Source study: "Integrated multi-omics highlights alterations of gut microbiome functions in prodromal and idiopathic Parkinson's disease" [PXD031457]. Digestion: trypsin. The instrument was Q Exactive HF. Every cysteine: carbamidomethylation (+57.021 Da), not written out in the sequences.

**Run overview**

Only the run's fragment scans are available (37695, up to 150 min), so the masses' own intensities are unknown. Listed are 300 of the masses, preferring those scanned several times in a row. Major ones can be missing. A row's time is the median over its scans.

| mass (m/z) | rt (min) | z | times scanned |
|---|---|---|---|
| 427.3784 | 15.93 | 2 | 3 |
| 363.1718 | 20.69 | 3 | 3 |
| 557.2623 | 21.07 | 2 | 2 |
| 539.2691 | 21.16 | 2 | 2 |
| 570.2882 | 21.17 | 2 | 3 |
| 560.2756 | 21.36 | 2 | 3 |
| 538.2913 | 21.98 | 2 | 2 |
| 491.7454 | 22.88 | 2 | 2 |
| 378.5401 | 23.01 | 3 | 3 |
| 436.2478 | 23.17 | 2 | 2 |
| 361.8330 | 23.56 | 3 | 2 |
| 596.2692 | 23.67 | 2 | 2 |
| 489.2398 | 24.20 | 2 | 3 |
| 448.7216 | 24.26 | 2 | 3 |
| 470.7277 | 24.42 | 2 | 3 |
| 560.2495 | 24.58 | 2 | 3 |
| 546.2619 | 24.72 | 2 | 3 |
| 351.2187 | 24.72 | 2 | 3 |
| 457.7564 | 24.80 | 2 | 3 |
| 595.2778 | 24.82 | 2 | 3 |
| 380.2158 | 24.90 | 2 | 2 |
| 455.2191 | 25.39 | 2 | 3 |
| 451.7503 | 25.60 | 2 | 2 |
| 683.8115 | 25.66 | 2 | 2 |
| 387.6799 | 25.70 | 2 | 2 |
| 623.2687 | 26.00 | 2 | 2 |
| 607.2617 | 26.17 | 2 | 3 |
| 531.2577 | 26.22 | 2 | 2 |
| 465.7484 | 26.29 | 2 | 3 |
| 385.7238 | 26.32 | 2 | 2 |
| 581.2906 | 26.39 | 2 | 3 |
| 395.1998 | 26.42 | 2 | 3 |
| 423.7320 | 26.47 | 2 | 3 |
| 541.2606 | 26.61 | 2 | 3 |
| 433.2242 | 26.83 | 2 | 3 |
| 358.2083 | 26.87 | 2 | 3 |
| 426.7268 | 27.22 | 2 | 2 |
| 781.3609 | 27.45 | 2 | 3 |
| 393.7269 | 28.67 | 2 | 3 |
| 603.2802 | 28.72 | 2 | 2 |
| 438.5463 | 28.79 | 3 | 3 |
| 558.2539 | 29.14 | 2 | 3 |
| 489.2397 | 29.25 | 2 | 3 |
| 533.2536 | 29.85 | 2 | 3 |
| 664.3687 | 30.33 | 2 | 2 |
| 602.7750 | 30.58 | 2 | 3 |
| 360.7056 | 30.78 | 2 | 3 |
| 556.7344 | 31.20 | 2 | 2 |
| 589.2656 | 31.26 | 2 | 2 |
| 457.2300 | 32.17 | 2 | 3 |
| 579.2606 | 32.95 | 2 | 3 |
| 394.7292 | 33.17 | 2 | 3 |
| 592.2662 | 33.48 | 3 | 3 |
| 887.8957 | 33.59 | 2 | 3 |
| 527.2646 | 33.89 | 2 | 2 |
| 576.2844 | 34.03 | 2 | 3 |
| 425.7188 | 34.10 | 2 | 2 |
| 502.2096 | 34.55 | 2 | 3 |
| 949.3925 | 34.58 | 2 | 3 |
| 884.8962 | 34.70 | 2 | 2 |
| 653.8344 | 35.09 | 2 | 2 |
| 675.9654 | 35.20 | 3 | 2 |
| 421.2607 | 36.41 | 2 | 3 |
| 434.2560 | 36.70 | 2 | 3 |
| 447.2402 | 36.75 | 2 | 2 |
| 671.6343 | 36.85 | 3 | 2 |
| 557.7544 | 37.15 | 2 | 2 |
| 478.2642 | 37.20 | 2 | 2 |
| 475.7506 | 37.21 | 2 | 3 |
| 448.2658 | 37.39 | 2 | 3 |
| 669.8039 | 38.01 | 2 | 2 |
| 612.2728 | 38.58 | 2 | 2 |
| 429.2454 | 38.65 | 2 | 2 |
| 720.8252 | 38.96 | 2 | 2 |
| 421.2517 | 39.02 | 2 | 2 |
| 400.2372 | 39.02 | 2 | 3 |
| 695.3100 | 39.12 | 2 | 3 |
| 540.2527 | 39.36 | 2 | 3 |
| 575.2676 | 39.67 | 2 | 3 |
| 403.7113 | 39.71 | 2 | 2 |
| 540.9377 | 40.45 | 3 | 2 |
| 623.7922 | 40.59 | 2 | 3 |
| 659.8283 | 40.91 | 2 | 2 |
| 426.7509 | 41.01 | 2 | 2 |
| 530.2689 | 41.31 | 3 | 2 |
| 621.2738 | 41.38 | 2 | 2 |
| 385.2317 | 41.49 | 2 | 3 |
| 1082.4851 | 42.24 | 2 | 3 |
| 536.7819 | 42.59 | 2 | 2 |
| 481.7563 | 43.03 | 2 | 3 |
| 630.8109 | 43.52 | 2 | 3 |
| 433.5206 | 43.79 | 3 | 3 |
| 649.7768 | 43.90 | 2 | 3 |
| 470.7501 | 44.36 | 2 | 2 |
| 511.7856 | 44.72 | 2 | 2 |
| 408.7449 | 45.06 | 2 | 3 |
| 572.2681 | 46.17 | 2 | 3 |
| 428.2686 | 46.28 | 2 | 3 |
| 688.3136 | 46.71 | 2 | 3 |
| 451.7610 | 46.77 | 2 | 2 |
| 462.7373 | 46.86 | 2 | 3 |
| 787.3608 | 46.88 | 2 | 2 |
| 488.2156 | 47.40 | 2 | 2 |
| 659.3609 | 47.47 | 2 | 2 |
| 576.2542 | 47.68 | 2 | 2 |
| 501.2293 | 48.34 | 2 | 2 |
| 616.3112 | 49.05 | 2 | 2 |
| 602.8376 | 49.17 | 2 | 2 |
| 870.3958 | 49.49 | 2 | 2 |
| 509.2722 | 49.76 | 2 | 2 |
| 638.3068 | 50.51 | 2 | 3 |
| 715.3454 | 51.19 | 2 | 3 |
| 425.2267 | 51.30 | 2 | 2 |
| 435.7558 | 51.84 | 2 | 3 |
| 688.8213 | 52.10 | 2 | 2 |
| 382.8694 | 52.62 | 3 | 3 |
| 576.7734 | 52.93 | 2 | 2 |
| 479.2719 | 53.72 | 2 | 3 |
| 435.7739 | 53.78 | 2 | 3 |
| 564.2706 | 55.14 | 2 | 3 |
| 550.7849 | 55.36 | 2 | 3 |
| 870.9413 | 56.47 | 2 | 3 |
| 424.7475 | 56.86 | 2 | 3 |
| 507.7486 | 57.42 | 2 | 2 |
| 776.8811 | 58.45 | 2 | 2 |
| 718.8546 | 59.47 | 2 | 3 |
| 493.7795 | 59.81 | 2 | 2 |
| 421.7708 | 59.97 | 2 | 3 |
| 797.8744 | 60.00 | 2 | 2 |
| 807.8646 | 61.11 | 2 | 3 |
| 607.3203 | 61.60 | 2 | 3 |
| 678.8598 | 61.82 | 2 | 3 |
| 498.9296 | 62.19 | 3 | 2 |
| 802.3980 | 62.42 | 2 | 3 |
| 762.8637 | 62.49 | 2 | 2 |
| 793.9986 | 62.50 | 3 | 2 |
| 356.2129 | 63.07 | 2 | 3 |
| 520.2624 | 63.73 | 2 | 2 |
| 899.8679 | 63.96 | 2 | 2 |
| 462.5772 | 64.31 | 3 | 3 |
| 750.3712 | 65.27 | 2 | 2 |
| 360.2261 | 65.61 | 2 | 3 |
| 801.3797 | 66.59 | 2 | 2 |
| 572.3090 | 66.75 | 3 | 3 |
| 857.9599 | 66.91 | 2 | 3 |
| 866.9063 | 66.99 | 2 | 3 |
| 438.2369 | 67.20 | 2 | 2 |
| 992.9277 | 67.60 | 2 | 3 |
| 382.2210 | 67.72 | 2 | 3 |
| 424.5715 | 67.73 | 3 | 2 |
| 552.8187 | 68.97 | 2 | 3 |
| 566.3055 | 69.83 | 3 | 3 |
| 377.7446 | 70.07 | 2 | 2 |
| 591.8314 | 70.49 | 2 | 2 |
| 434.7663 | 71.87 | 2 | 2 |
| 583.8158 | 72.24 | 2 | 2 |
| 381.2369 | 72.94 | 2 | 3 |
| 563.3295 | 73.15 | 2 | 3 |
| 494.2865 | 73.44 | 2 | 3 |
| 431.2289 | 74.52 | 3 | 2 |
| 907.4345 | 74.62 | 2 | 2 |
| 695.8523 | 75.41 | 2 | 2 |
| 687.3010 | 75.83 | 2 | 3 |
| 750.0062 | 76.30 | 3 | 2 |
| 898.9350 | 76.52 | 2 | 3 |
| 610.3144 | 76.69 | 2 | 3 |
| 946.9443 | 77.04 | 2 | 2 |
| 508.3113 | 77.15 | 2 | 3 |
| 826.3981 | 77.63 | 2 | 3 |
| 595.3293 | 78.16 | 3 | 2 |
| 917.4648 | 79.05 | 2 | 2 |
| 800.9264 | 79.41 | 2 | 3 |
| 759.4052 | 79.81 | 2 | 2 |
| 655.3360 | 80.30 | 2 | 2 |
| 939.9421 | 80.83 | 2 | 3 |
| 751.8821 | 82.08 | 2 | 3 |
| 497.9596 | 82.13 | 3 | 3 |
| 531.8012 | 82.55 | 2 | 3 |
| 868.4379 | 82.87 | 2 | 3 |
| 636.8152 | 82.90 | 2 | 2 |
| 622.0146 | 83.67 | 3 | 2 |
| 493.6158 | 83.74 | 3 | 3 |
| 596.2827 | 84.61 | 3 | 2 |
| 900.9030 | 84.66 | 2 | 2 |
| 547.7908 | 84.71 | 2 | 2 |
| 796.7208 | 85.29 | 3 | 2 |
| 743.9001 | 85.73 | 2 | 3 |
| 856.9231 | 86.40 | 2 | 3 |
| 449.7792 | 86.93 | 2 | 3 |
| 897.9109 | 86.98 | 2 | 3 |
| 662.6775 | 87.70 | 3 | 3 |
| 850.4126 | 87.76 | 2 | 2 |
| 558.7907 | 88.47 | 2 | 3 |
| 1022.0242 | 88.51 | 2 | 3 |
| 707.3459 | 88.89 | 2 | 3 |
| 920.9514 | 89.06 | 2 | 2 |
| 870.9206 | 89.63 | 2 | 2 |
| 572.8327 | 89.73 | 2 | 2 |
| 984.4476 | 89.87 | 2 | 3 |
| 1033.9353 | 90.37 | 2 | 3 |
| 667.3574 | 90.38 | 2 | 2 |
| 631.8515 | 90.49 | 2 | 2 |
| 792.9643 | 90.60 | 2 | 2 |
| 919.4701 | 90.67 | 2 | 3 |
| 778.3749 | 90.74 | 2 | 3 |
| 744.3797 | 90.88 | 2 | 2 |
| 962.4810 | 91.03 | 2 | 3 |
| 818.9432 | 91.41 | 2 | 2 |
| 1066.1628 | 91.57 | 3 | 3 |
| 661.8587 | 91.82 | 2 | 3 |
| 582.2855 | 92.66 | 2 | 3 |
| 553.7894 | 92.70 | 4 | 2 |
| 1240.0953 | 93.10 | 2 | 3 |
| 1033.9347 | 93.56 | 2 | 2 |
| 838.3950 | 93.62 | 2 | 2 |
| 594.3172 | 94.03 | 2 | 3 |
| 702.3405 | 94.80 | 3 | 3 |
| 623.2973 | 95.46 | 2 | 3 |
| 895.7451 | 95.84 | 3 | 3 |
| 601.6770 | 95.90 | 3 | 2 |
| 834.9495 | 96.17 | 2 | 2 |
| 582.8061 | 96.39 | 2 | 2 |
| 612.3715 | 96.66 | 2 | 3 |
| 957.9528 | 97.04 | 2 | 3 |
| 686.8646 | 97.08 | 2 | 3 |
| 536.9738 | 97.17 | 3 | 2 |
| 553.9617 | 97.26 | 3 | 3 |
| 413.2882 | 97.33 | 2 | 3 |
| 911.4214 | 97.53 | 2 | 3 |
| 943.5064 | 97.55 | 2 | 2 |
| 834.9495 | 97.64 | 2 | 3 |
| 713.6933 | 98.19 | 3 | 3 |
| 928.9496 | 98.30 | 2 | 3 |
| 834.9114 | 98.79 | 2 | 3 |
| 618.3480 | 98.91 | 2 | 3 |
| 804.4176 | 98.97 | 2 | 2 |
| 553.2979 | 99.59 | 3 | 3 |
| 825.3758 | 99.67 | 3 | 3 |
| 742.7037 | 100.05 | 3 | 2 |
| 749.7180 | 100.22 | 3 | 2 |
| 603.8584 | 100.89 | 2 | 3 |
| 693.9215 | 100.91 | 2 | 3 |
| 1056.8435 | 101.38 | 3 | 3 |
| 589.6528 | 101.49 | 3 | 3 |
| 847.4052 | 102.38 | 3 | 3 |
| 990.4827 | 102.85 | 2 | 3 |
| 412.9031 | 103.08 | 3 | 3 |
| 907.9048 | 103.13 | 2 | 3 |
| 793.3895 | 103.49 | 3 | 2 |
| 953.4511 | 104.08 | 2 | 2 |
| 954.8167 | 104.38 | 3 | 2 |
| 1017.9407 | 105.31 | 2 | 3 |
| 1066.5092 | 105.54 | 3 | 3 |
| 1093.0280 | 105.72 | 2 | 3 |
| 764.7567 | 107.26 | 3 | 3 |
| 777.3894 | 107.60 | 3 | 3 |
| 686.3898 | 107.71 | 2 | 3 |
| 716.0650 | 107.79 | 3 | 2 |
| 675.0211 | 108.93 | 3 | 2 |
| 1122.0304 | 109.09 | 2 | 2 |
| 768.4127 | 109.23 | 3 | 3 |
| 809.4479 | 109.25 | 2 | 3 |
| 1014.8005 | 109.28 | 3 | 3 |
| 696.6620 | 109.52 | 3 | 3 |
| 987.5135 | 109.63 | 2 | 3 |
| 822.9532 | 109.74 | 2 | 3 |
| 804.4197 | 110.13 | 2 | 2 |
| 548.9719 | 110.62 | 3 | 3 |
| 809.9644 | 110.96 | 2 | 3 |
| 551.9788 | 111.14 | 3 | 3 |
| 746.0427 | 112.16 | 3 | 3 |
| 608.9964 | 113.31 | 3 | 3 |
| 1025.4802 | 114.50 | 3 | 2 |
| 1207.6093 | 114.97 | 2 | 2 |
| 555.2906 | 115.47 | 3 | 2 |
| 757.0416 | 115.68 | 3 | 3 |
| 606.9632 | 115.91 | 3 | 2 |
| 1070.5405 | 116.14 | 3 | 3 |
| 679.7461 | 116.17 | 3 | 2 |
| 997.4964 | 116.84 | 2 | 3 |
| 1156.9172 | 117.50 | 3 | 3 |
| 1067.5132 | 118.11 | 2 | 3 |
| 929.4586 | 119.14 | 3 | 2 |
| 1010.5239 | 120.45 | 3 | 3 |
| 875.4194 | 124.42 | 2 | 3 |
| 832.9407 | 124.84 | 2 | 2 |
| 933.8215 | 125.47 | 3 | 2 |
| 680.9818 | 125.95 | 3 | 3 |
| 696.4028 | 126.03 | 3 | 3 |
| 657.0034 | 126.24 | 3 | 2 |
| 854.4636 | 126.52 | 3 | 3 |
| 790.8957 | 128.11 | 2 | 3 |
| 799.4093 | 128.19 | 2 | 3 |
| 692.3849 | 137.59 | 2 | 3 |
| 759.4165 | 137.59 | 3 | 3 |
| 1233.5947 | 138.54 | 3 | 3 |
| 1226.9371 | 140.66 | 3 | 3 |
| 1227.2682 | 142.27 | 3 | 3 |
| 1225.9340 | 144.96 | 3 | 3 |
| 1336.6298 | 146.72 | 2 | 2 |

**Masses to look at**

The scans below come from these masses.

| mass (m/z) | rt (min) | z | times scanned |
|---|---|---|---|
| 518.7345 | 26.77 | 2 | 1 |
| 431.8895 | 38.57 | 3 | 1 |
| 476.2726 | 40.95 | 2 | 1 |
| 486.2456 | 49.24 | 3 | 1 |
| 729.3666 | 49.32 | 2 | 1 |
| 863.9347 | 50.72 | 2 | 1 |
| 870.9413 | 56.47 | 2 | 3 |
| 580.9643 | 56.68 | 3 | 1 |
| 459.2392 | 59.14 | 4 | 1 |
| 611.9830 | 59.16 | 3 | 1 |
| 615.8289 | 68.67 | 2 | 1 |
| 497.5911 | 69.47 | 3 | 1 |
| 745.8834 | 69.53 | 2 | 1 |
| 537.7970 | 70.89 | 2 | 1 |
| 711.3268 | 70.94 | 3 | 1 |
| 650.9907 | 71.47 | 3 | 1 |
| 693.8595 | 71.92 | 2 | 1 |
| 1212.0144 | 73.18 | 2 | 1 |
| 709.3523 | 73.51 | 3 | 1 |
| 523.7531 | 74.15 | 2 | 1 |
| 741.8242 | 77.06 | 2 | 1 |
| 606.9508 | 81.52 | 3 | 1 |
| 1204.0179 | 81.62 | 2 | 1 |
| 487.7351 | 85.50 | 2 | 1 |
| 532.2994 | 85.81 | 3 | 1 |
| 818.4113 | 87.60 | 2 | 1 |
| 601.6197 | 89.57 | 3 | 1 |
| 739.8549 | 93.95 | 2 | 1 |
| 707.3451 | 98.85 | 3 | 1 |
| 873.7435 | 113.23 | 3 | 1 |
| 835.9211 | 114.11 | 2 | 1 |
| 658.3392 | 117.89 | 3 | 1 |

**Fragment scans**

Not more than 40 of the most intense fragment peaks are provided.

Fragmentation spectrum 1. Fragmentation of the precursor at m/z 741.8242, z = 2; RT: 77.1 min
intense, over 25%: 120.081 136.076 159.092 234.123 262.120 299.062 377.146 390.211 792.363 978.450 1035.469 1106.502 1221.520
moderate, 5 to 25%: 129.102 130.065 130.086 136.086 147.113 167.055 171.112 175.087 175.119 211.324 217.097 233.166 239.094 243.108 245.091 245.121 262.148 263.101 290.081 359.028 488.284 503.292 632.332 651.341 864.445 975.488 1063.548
Likeliest peptide: NFDAGWCEIGASR
Probability correct: 99%
Peaks accounted for: imm F at 120.081, a2 at 234.123, y9 at 1035.469, y7 at 792.363, b11 at 1221.520, y10 at 1106.502, y4 at 390.211, b2 at 262.120, b3 at 377.146, y8 at 978.450, imm W at 159.092, b2-17 at 245.091, y1 at 175.119, y5 at 503.292, y6 at 632.332, y2 at 262.148, internal CE at 290.081, internal FD at 263.101, y2-17 at 245.121, internal IG at 171.112

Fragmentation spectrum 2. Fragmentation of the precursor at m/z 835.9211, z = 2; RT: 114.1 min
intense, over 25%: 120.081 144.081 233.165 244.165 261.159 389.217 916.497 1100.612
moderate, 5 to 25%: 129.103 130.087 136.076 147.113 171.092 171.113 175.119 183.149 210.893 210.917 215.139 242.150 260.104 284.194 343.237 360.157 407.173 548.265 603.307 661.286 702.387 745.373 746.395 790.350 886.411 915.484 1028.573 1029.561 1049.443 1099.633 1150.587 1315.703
Likeliest peptide: FIQMFSDVVMEVPK via the M+1 peak
Probability correct: 99%
Peaks accounted for: imm F at 120.081, a2 at 233.165, y2 at 244.165, y8 at 916.497, b3 at 389.217, b2 at 261.159, y1-18 at 129.103, internal IQ at 242.150, y1 at 147.113, y6 at 702.387, y3 at 343.237, internal VME at 360.157, y10 at 1150.587, internal QMF at 407.173, internal QM at 260.104, y1-17 at 130.087, y5 at 603.307

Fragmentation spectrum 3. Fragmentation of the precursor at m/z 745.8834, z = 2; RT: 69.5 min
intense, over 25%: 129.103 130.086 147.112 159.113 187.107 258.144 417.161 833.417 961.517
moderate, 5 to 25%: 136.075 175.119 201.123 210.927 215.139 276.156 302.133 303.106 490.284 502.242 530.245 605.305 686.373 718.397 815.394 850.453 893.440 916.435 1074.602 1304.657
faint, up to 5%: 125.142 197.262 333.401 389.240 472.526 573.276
Likeliest peptide: SVDDIKDLDTLEK
Probability correct: 99%
Peaks accounted for: a2 at 159.113, y1-18 at 129.103, b2 at 187.107, y7 at 833.417, b4 at 417.161, y8 at 961.517, y1 at 147.112, y1-17 at 130.086, y2-18 at 258.144, y4 at 490.284, y6 at 718.397, internal TL at 215.139, y11 at 1304.657, y9 at 1074.602, b5 at 530.245, y5 at 605.305, b3 at 302.133, y2 at 276.156, y3 at 389.240

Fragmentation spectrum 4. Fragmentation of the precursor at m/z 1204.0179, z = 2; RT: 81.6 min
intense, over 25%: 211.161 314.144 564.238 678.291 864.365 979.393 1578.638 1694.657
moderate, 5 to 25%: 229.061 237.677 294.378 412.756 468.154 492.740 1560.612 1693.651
Likeliest peptide: ANQMGLVDPDSATQDWNAACDK
Probability correct: 90%
Peaks accounted for: y14 at 1578.638, b3 at 314.144, y7 at 864.365, y15 M+1 at 1694.657, y8 at 979.393, y5 at 564.238, y6 at 678.291, y14-18 at 1560.612, y15 at 1693.651

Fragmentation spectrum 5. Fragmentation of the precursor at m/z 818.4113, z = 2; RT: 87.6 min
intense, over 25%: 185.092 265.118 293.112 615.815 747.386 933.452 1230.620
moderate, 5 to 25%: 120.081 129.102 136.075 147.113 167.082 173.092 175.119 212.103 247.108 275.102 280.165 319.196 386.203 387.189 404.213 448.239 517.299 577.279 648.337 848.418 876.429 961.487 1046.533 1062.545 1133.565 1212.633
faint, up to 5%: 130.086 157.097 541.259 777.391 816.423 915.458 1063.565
Likeliest peptide: EYIPSIGEGIEEATK
Probability correct: 99%
Peaks accounted for: a2 at 265.118, b2 at 293.112, y12 at 1230.620, y9 at 933.452, y12^2 at 615.815, y7 at 747.386, internal PS at 185.092, y11 at 1133.565, imm Y at 136.075, y10 at 1046.533, b2-18 at 275.102, internal PS-18 at 167.082, y5 at 577.279, y1-18 at 129.102, y4 at 448.239, internal AT at 173.092, internal SIGE at 387.189, y1 at 147.113, y8 at 876.429, y3 at 319.196, internal PS-28 at 157.097, y1-17 at 130.086, internal PSIGEG at 541.259

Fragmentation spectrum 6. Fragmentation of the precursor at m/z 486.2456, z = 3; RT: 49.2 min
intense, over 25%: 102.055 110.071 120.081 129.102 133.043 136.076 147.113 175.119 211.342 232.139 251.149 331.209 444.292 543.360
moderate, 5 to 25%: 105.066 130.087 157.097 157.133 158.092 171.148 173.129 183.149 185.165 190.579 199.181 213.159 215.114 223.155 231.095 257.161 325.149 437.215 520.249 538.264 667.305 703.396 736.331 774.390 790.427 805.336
Likeliest peptide: HLADTESCVIVGR
Probability correct: 99%
Peaks accounted for: y4 at 444.292, internal VG-28 at 129.102, y5 at 543.360, y3 at 331.209, y1 at 175.119, imm H at 110.071, imm E at 102.055, imm C(cam) at 133.043, b2 at 251.149, y2 at 232.139, internal VI at 213.159, b4 at 437.215, b5 at 538.264, b6 at 667.305, b5-18 at 520.249, internal VI-28 at 185.165, b6-18^2 at 325.149, b7-18 at 736.331, y7 at 790.427, y2-17 at 215.114, a2 at 223.155, y1-17 at 158.092, y6 at 703.396, internal VG at 157.097

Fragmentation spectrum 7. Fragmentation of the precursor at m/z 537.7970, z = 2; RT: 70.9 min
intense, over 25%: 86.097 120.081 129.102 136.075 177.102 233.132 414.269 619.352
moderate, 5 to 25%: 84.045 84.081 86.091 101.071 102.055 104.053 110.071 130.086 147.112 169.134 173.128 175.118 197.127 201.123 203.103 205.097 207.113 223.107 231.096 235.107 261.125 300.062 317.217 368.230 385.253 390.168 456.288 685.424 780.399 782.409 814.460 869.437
Likeliest peptide: M[Oxidation]LEASLPGLK
Probability correct: 80%
Peaks accounted for: imm L/I at 86.097, y4 at 414.269, a2 at 233.132, y1-18 at 129.102, y1 at 147.112, imm K-17 at 84.081, imm M at 104.053, b2-64 at 197.127, y1-17 at 130.086, y7 at 685.424, y8 at 814.460, imm E at 102.055, imm E-18 at 84.045, b2 at 261.125, b3 at 390.168, y3 at 317.217

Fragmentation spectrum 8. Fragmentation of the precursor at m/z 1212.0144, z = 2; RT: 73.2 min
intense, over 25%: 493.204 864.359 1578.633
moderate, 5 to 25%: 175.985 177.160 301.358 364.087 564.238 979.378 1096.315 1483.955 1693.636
Against scan 4, the neutral mass is about 15.99 Da heavier. The peaks in common include scan 4's y5, y7, y8 and y14.
Likeliest peptide: ANQM[Oxidation]GLVDPDSATQDWNAACDK
Probability correct: 60%
Peaks accounted for: y14 at 1578.633, y7 at 864.359, y4 at 493.204, y5 at 564.238, y8 at 979.378

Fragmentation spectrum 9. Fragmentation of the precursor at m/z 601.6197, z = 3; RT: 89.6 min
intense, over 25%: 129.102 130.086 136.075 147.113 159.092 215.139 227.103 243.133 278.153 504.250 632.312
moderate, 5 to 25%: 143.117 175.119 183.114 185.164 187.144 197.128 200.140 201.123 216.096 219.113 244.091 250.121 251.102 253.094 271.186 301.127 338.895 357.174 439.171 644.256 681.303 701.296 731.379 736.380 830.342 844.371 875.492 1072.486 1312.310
Likeliest peptide: LEWDHYVEVGAPEMK
Probability correct: 99%
Peaks accounted for: y4 at 504.250, a2 at 215.139, y1-18 at 129.102, imm Y at 136.075, y1 at 147.113, y6 at 632.312, y2 at 278.153, internal PE at 227.103, b2 at 243.133, y1-17 at 130.086, imm W at 159.092, internal WDH at 439.171, b6 at 844.371, b8 at 1072.486, b5 at 681.303, y7 at 731.379, internal DH at 253.094

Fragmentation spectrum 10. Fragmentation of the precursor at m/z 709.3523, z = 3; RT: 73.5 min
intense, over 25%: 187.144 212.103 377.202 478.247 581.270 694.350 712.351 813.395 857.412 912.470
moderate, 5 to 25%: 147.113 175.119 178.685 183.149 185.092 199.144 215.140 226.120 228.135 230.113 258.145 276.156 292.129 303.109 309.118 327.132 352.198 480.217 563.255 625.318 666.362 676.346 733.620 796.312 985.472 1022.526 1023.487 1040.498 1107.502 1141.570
Likeliest peptide: TLHNDLYQTQVTSFTTEK
Probability correct: 99%
Peaks accounted for: y7 at 813.395, y8 at 912.470, b6 at 694.350, b7 at 857.412, b5 at 581.270, a2 at 187.144, y3 at 377.202, y6 at 712.351, internal QT-18 at 212.103, y4 at 478.247, internal QT at 230.113, y1 at 147.113, b3 at 352.198, y5 at 625.318, b2 at 215.140, b6-18 at 676.346, y10 at 1141.570, y9-17 at 1023.487, b8 at 985.472, y2-18 at 258.145, b5-18 at 563.255, y2 at 276.156, internal LHND at 480.217, internal QV at 228.135, y9-18 at 1022.526, internal YQ at 292.129

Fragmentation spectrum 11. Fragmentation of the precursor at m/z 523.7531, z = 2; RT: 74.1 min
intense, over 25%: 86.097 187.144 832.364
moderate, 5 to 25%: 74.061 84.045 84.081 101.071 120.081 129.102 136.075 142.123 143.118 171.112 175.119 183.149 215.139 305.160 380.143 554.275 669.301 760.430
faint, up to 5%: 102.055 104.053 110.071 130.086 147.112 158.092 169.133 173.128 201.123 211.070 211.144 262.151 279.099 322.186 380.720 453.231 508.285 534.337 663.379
Likeliest peptide: TIYDTMFR
Probability correct: 99%
Peaks accounted for: a2 at 187.144, imm L/I at 86.097, y6 at 832.364, y4 at 554.275, imm Y at 136.075, y1 at 175.119, imm F at 120.081, y5 at 669.301, b2 at 215.139, internal YDT at 380.143, a1 at 74.061, y2-17 at 305.160, internal YD at 279.099, y1-17 at 158.092, y3 at 453.231, y2 at 322.186, imm M at 104.053

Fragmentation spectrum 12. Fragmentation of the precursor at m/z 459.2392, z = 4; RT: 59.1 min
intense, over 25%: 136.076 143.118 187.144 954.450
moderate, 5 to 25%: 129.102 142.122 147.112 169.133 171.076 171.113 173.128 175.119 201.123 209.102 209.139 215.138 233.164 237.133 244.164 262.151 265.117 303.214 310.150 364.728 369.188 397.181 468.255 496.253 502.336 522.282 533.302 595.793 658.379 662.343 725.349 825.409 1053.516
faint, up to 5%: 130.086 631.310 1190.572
Likeliest peptide: GITISTAHVEYETEKR
Probability correct: 99%
Peaks accounted for: internal IT-28 at 187.144, a2 at 143.118, imm Y at 136.076, y7 at 954.450, y1 at 175.119, y8 at 1053.516, y12^2 at 725.349, y2 at 303.214, y6 at 825.409, b2 at 171.113, y9^2 at 595.793, internal STAH at 397.181, internal IT at 215.138, internal IS at 201.123, y4 at 533.302, a3 at 244.164, internal HV-28 at 209.139, y5 at 662.343, internal HV at 237.133, internal TAH at 310.150, internal IS-28 at 173.128, internal AH at 209.102, y10^2 at 631.310, y9 at 1190.572

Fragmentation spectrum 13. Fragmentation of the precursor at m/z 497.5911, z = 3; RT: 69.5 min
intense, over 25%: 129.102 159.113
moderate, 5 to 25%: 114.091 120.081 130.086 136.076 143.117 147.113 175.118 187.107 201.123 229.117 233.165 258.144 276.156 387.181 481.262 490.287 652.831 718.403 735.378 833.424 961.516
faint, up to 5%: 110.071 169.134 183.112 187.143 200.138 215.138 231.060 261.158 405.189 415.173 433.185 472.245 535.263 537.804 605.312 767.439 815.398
Same neutral mass as scan 3, in a different charge state and at about the same time. The peaks in common include scan 3's b2, y1, y2, y4, y5, y6, y7 and y8.
Likeliest peptide: SVDDIKDLDTLEK
Probability correct: 99%
Peaks accounted for: a2 at 159.113, y1-18 at 129.102, y1 at 147.113, y7 at 833.424, b2 at 187.107, y2-18 at 258.144, y1-17 at 130.086, y8 at 961.516, y4 at 490.287, internal DI-28 at 201.123, y2 at 276.156, y8^2 at 481.262, internal DI at 229.117, y11^2 at 652.831, y6 at 718.403, internal DD at 231.060, y5 at 605.312, internal TL-28 at 187.143, y9^2 at 537.804, internal TL at 215.138

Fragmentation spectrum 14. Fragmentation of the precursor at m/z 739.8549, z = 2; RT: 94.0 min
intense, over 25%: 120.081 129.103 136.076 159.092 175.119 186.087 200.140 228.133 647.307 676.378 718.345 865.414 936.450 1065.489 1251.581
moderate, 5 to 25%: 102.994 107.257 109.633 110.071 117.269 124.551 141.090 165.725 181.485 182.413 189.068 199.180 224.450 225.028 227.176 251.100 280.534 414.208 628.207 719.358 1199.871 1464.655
Likeliest peptide: NLWEAFAGESQAR
Probability correct: 99%
Peaks accounted for: imm F at 120.081, a2 at 200.140, imm W at 159.092, y7 at 718.345, y6 at 647.307, y8 at 865.414, y9 at 936.450, y11 at 1251.581, y10 at 1065.489, y1 at 175.119, b2 at 228.133, b3 at 414.208

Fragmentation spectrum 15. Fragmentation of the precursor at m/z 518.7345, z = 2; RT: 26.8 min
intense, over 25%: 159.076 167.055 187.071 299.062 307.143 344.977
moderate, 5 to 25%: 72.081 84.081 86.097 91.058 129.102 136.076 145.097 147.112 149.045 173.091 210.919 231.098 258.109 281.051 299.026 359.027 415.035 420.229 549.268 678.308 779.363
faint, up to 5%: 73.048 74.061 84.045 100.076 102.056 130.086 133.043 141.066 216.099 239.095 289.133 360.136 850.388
Likeliest peptide: DAATEEICK
Probability correct: 99%
Peaks accounted for: a2 at 159.076, b2 at 187.071, y2 at 307.143, imm L/I at 86.097, y1 at 147.112, y1-18 at 129.102, y4 at 549.268, y3 at 420.229, imm K-17 at 84.081, b3 at 258.109, y5 at 678.308, y6 at 779.363, y7 at 850.388, imm T at 74.061, imm C(cam) at 133.043, imm E at 102.056, y1-17 at 130.086, imm E-18 at 84.045, y2-18 at 289.133

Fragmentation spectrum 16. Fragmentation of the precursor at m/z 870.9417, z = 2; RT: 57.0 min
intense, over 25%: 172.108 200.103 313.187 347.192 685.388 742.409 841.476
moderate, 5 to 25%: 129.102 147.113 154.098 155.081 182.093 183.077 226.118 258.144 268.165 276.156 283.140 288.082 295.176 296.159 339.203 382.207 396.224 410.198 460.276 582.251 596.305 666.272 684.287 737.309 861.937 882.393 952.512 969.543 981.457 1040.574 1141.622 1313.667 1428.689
Likeliest peptide: none found

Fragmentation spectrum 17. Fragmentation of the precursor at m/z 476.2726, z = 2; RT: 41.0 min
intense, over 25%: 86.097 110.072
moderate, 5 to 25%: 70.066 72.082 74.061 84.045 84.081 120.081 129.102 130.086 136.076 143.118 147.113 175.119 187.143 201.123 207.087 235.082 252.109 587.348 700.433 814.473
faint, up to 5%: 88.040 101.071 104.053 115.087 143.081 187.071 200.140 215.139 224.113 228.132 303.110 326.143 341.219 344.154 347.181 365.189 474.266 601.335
Likeliest peptide: HNLLIGER
Probability correct: 90%
Peaks accounted for: imm H at 110.072, imm L/I at 86.097, b2 at 252.109, y1 at 175.119, y6 at 700.433, y7 at 814.473, y5 at 587.348, imm E-18 at 84.045, b2-17 at 235.082, y4 at 474.266, b3-18 at 347.181, y3-17 at 344.154, a2 at 224.113, b3 at 365.189, internal NLL at 341.219, internal NL-28 at 200.140, internal NL at 228.132, internal GE at 187.071

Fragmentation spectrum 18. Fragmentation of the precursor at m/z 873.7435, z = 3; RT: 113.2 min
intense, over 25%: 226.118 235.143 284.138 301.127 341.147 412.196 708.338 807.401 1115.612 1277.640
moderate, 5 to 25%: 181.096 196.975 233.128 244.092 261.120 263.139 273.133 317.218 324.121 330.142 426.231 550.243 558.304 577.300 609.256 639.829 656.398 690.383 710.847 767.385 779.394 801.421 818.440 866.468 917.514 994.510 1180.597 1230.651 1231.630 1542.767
Likeliest peptide: VYFDAM[Oxidation]GSEFPQDPTVQLMEAVK via the M+1 peak
Probability correct: 85%
Alternative assignments: VYFDAMGSEFP[Oxidation]QDPTVQLMEAVK via the M+1 peak - 5%
These differ only in where the modification sits.
Peaks accounted for under the best match: internal PQD at 341.147, y10 at 1115.612, a2 at 235.143, y6 at 690.383, y5 at 577.300, internal PTVQ at 426.231, y10^2 at 558.304, y8 at 917.514, y7-17 at 801.421, y3 at 317.218, y7 at 818.440, b2 at 263.139

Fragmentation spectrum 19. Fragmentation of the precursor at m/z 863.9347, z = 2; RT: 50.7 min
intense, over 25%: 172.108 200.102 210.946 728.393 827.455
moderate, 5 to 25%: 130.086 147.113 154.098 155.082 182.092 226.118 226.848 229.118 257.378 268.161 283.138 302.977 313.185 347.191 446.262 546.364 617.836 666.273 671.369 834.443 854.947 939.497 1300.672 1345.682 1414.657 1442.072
Likeliest peptide: QAIDGDTAQVGPQVAEK
Probability correct: 99%
Peaks accounted for: y7 at 728.393, b2 at 200.102, y8 at 827.455, a2 at 172.108, b3 at 313.185, y1 at 147.113, y3 at 347.191, b2-18 at 182.092, y14 at 1414.657, internal PQ at 226.118, internal GPQ at 283.138, y6 at 671.369, internal ID at 229.118, internal GP at 155.082, y1-17 at 130.086, y4 at 446.262

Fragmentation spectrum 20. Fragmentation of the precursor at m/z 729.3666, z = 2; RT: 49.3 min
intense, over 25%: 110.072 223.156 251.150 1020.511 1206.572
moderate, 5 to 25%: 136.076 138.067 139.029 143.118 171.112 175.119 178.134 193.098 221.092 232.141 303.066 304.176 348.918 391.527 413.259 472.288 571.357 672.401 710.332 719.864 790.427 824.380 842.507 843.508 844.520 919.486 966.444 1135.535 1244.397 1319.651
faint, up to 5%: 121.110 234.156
Likeliest peptide: HLADTESCVIVGR via the M+1 peak
Probability correct: 99%
Peaks accounted for: a2 at 223.156, imm H at 110.072, b2 at 251.150, y11 at 1206.572, y9 at 1020.511, b3-18 at 304.176, y10 at 1135.535, y12 at 1319.651, y1 at 175.119, y7 at 790.427, y2 at 232.141, prec-18^2 at 719.864

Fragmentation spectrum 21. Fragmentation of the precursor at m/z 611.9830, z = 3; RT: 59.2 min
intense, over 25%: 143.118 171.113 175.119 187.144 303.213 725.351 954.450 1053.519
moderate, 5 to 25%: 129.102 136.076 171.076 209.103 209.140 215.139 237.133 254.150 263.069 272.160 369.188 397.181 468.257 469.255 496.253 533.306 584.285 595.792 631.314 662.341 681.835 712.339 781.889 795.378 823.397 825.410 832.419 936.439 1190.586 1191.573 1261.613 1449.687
Same neutral mass as scan 12, in a different charge state and at about the same time. The peaks in common include scan 12's y5, y6, y7, y8, y9, y9^2, y10^2 and y12^2.
Likeliest peptide: GITISTAHVEYETEKR
Probability correct: 99%
Peaks accounted for: a2 at 143.118, internal IT-28 at 187.144, y7 at 954.450, y12^2 at 725.351, y8 at 1053.519, y2 at 303.213, y1 at 175.119, b2 at 171.113, y9^2 at 595.792, y6 at 825.410, b3-18 at 254.150, y9 at 1190.586, internal IT at 215.139, b3 at 272.160, internal STAH at 397.181, y14^2 at 832.419, y5 at 662.341, y4 at 533.306, internal HV-28 at 209.140, y13^2 at 781.889, internal HV at 237.133, y10^2 at 631.314, internal AH at 209.103, y11^2 at 681.835, y12 at 1449.687, y10 at 1261.613, imm Y at 136.076, y7-18 at 936.439

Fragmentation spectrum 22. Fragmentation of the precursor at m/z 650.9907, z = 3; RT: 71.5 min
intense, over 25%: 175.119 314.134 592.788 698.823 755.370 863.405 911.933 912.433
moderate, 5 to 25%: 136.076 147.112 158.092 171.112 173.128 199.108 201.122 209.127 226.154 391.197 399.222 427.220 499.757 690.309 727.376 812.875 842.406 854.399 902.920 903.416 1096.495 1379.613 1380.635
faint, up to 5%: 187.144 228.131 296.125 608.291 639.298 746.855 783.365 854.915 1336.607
Likeliest peptide: KPTDIPDADRDFYLER
Probability correct: 99%
Peaks accounted for: y15^2 M+1 at 912.433, y12^2 at 755.370, y15^2 at 911.933, y9^2 at 592.788, y1 at 175.119, y11^2 at 698.823, y14^2 at 863.405, internal PTD at 314.134, y7^2 at 499.757, imm Y at 136.076, y5 at 727.376, y13^2 at 812.875, b2 at 226.154, y11-17 at 1379.613, y15-17^2 at 903.416, y3^2 at 209.127, internal PT-28 at 171.112, internal PT at 199.108, y11-17^2 at 690.309, y6 at 842.406, y15-18^2 at 902.920, y1-17 at 158.092, internal PTDI at 427.220, y8-17 at 1096.495, y14-18^2 at 854.399, internal PTD-18 at 296.125, internal PTDIPD at 639.298, y12-17^2 at 746.855, y15^3 at 608.291

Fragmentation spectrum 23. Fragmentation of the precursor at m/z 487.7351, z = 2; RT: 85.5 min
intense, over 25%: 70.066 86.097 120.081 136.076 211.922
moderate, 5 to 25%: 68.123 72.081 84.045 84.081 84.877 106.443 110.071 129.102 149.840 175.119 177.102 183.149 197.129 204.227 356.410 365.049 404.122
Likeliest peptide: no reliable match

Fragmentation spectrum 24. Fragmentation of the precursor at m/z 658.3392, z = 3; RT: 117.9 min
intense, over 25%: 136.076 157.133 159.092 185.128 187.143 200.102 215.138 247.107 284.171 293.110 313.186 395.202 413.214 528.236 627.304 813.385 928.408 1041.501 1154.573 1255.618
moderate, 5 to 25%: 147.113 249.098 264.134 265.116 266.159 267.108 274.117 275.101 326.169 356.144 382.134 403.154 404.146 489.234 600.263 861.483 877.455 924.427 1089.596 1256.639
Likeliest peptide: LAQYELTLLDWVDEHK
Probability correct: 99%
Peaks accounted for: y7 at 928.408, y6 at 813.385, y4 at 528.236, y2 at 284.171, a2 at 157.133, y8 at 1041.501, internal YE at 293.110, imm W at 159.092, imm Y at 136.076, y5 at 627.304, internal LT at 215.138, internal AQ at 200.102, internal LT-28 at 187.143, b2 at 185.128, y3 at 413.214, y9 at 1154.573, y3-18 at 395.202, y10 at 1255.618, b3 at 313.186, y2-18 at 266.159, internal YE-28 at 265.116, internal EH at 267.108, internal DEH at 382.134, y1 at 147.113, internal YE-18 at 275.101, internal EH-18 at 249.098

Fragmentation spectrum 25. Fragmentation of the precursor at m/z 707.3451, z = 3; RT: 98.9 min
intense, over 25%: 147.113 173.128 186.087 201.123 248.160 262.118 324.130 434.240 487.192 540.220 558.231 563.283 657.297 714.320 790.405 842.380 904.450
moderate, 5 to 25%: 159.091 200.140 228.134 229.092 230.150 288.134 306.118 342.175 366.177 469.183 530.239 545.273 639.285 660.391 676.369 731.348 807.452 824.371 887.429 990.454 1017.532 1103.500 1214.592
Likeliest peptide: EGHYAVGQFNINNLEWTK
Probability correct: 99%
Peaks accounted for: b6 at 657.297, b8 at 842.380, b5 at 558.231, y7 at 904.450, y3 at 434.240, y2 at 248.160, y1 at 147.113, b3 at 324.130, y4 at 563.283, b4 at 487.192, internal FN at 262.118, b5-18 at 540.220, b7 at 714.320, internal GQ at 186.087, y6 at 790.405, imm W at 159.091, internal NI at 228.134, b4-18 at 469.183, b3-18 at 306.118, internal NI-28 at 200.140, b8-18 at 824.371, a5 at 530.239, internal NN at 229.092, b6-18 at 639.285, y7-17 at 887.429, y5 at 676.369, internal NIN at 342.175, y8 at 1017.532, y2-18 at 230.150, internal WT at 288.134, y4-18 at 545.273, b10 at 1103.500

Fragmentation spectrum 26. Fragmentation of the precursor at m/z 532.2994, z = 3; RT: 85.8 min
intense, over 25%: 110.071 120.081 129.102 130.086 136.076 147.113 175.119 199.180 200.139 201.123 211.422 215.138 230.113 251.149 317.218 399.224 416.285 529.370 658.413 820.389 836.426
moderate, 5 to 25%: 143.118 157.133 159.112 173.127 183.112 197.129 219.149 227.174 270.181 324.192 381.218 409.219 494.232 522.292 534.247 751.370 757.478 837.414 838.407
Likeliest peptide: GTLHLNDSVEIVGIK
Probability correct: 99%
Peaks accounted for: imm H at 110.071, y3 at 317.218, y6 at 658.413, y1 at 147.113, y1-18 at 129.102, y4 at 416.285, y1-17 at 130.086, y5 at 529.370, b8-18 at 820.389, internal EIVG at 399.224, b7 at 751.370, internal IVG at 270.181, y7 at 757.478, b8 at 838.407, b4 at 409.219, y3^2 at 159.112

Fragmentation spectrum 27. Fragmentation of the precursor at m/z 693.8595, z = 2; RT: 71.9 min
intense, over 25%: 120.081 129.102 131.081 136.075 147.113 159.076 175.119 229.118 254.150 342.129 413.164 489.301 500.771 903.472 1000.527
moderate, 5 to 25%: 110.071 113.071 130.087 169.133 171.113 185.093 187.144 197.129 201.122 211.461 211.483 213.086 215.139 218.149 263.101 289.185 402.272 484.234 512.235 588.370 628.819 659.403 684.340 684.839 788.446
Likeliest peptide: GTLDPDEAVSLAAK
Probability correct: 99%
Peaks accounted for: y10 at 1000.527, b3-18 at 254.150, y1-18 at 129.102, b2 at 159.076, y10^2 at 500.771, y5 at 489.301, y1 at 147.113, internal PDEA at 413.164, a2 at 131.081, internal LD at 229.118, internal PDE at 342.129, y9 at 903.472, internal DP at 213.086, y2-17 at 201.122, y8 at 788.446, y1-17 at 130.087, y6 at 588.370, internal DP-28 at 185.093, y3 at 289.185, internal TL-28 at 187.144, internal PDEAV at 512.235, internal TL at 215.139, internal TL-18 at 197.129, y2 at 218.149, internal AV at 171.113, y7 at 659.403, y4 at 402.272, b5 at 484.234

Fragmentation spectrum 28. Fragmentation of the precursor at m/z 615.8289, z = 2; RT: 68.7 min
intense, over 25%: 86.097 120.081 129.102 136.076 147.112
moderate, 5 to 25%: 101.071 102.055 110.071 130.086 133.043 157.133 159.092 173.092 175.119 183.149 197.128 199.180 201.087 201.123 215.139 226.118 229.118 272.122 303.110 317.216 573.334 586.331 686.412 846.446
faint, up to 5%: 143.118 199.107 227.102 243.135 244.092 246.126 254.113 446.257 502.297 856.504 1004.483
Likeliest peptide: EAALCLAANGIK
Probability correct: 99%
Peaks accounted for: imm L/I at 86.097, y1-18 at 129.102, y1 at 147.112, y6 at 573.334, y8 at 846.446, y1-17 at 130.086, b2 at 201.087, b3 at 272.122, a2 at 173.092, a1 at 102.055, y7 at 686.412, imm C(cam) at 133.043, y3 at 317.216, b3-18 at 254.113, y5 at 502.297

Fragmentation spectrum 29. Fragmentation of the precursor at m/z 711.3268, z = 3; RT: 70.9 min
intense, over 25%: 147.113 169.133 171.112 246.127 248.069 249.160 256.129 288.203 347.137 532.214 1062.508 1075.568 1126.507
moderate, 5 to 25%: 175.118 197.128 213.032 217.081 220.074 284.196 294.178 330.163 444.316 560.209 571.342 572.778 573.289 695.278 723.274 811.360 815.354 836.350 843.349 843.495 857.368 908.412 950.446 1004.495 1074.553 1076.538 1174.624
Likeliest peptide: AVLYDGSYHPVDSSEM[Oxidation]AFK
Probability correct: 90%
Peaks accounted for: b2 at 171.112, y10-64 at 1062.508, y10 at 1126.507, y1 at 147.113, y7 at 815.354, y15-64^2 at 811.360, y2 at 294.178, b3 at 284.196, y15^2 at 843.349

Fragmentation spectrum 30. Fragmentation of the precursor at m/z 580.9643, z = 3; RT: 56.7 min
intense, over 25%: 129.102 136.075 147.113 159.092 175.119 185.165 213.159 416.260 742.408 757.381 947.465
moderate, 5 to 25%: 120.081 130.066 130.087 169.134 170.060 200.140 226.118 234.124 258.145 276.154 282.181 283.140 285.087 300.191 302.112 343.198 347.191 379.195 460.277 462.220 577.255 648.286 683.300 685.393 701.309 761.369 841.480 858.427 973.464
Likeliest peptide: no confident match

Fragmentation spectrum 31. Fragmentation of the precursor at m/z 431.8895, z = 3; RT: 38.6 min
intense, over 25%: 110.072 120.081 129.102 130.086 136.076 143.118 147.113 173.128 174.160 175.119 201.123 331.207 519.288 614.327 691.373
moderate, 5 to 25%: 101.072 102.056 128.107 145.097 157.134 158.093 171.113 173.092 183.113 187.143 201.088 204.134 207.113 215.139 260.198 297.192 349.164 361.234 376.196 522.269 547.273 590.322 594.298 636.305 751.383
Likeliest peptide: VTLNDHPADGVR
Probability correct: 90%
Peaks accounted for: y6 at 614.327, b2 at 201.123, y1 at 175.119, imm H at 110.072, a2 at 173.128, y3 at 331.207, y7 at 751.383, y7^2 at 376.196, b2-18 at 183.113, y1-17 at 158.093, y10^2 at 547.273

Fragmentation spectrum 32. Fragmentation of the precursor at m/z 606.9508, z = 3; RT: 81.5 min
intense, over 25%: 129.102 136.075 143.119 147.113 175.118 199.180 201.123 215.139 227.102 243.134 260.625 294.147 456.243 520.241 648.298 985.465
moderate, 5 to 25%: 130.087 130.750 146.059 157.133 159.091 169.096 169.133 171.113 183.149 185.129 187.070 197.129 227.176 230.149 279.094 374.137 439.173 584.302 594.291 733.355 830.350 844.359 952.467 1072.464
Against scan 9, the neutral mass is about 15.99 Da heavier. Recurring here: scan 9's b2, b6, b8 and y1. Shifted by that mass: scan 9's y2 to 294.147, y4 to 520.241, y6 to 648.298.
Likeliest peptide: LEWDHYVEVGAPEM[Oxidation]K
Probability correct: 99%
Peaks accounted for: imm Y at 136.075, y1-18 at 129.102, a2 at 215.139, y4 at 520.241, y4-64 at 456.243, y1 at 147.113, y4^2 at 260.625, y6 at 648.298, b2 at 243.134, internal PE at 227.102, y2 at 294.147, y1-17 at 130.087, y2-64 at 230.149, y6-64 at 584.302, internal PEM[Oxidation] at 374.137, b8 at 1072.464, internal AP at 169.096, internal WDH at 439.173, imm W at 159.091, b6 at 844.359

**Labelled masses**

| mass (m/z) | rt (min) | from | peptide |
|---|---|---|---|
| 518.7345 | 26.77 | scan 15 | DAATEEICK |
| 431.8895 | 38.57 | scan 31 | VTLNDHPADGVR |
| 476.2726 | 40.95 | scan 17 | HNLLIGER |
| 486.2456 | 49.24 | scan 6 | HLADTESCVIVGR |
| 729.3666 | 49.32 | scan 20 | HLADTESCVIVGR via the M+1 peak |
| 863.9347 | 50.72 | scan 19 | QAIDGDTAQVGPQVAEK |
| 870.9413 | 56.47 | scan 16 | unknown |
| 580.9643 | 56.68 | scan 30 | unknown |
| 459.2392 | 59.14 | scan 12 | GITISTAHVEYETEKR |
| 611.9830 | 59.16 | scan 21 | GITISTAHVEYETEKR |
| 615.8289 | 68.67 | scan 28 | EAALCLAANGIK |
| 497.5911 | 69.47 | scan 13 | SVDDIKDLDTLEK |
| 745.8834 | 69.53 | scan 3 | SVDDIKDLDTLEK |
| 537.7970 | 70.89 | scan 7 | M[Oxidation]LEASLPGLK (uncertain) |
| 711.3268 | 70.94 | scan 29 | AVLYDGSYHPVDSSEM[Oxidation]AFK |
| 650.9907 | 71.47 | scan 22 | KPTDIPDADRDFYLER |
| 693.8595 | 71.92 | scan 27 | GTLDPDEAVSLAAK |
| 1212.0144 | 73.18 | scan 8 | ANQM[Oxidation]GLVDPDSATQDWNAACDK (uncertain) |
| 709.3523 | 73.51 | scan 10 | TLHNDLYQTQVTSFTTEK |
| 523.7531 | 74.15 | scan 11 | TIYDTMFR |
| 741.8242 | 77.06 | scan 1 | NFDAGWCEIGASR |
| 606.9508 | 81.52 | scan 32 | LEWDHYVEVGAPEM[Oxidation]K |
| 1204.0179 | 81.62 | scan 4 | ANQMGLVDPDSATQDWNAACDK |
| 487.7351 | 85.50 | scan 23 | unknown |
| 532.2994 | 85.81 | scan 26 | GTLHLNDSVEIVGIK |
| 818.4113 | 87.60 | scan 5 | EYIPSIGEGIEEATK |
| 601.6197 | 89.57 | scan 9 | LEWDHYVEVGAPEMK |
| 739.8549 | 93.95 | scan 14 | NLWEAFAGESQAR |
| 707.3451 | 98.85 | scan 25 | EGHYAVGQFNINNLEWTK |
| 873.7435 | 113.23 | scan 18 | VYFDAM[Oxidation]GSEFPQDPTVQLMEAVK via the M+1 peak (site uncertain) |
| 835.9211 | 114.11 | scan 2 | FIQMFSDVVMEVPK via the M+1 peak |
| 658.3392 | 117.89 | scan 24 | LAQYELTLLDWVDEHK |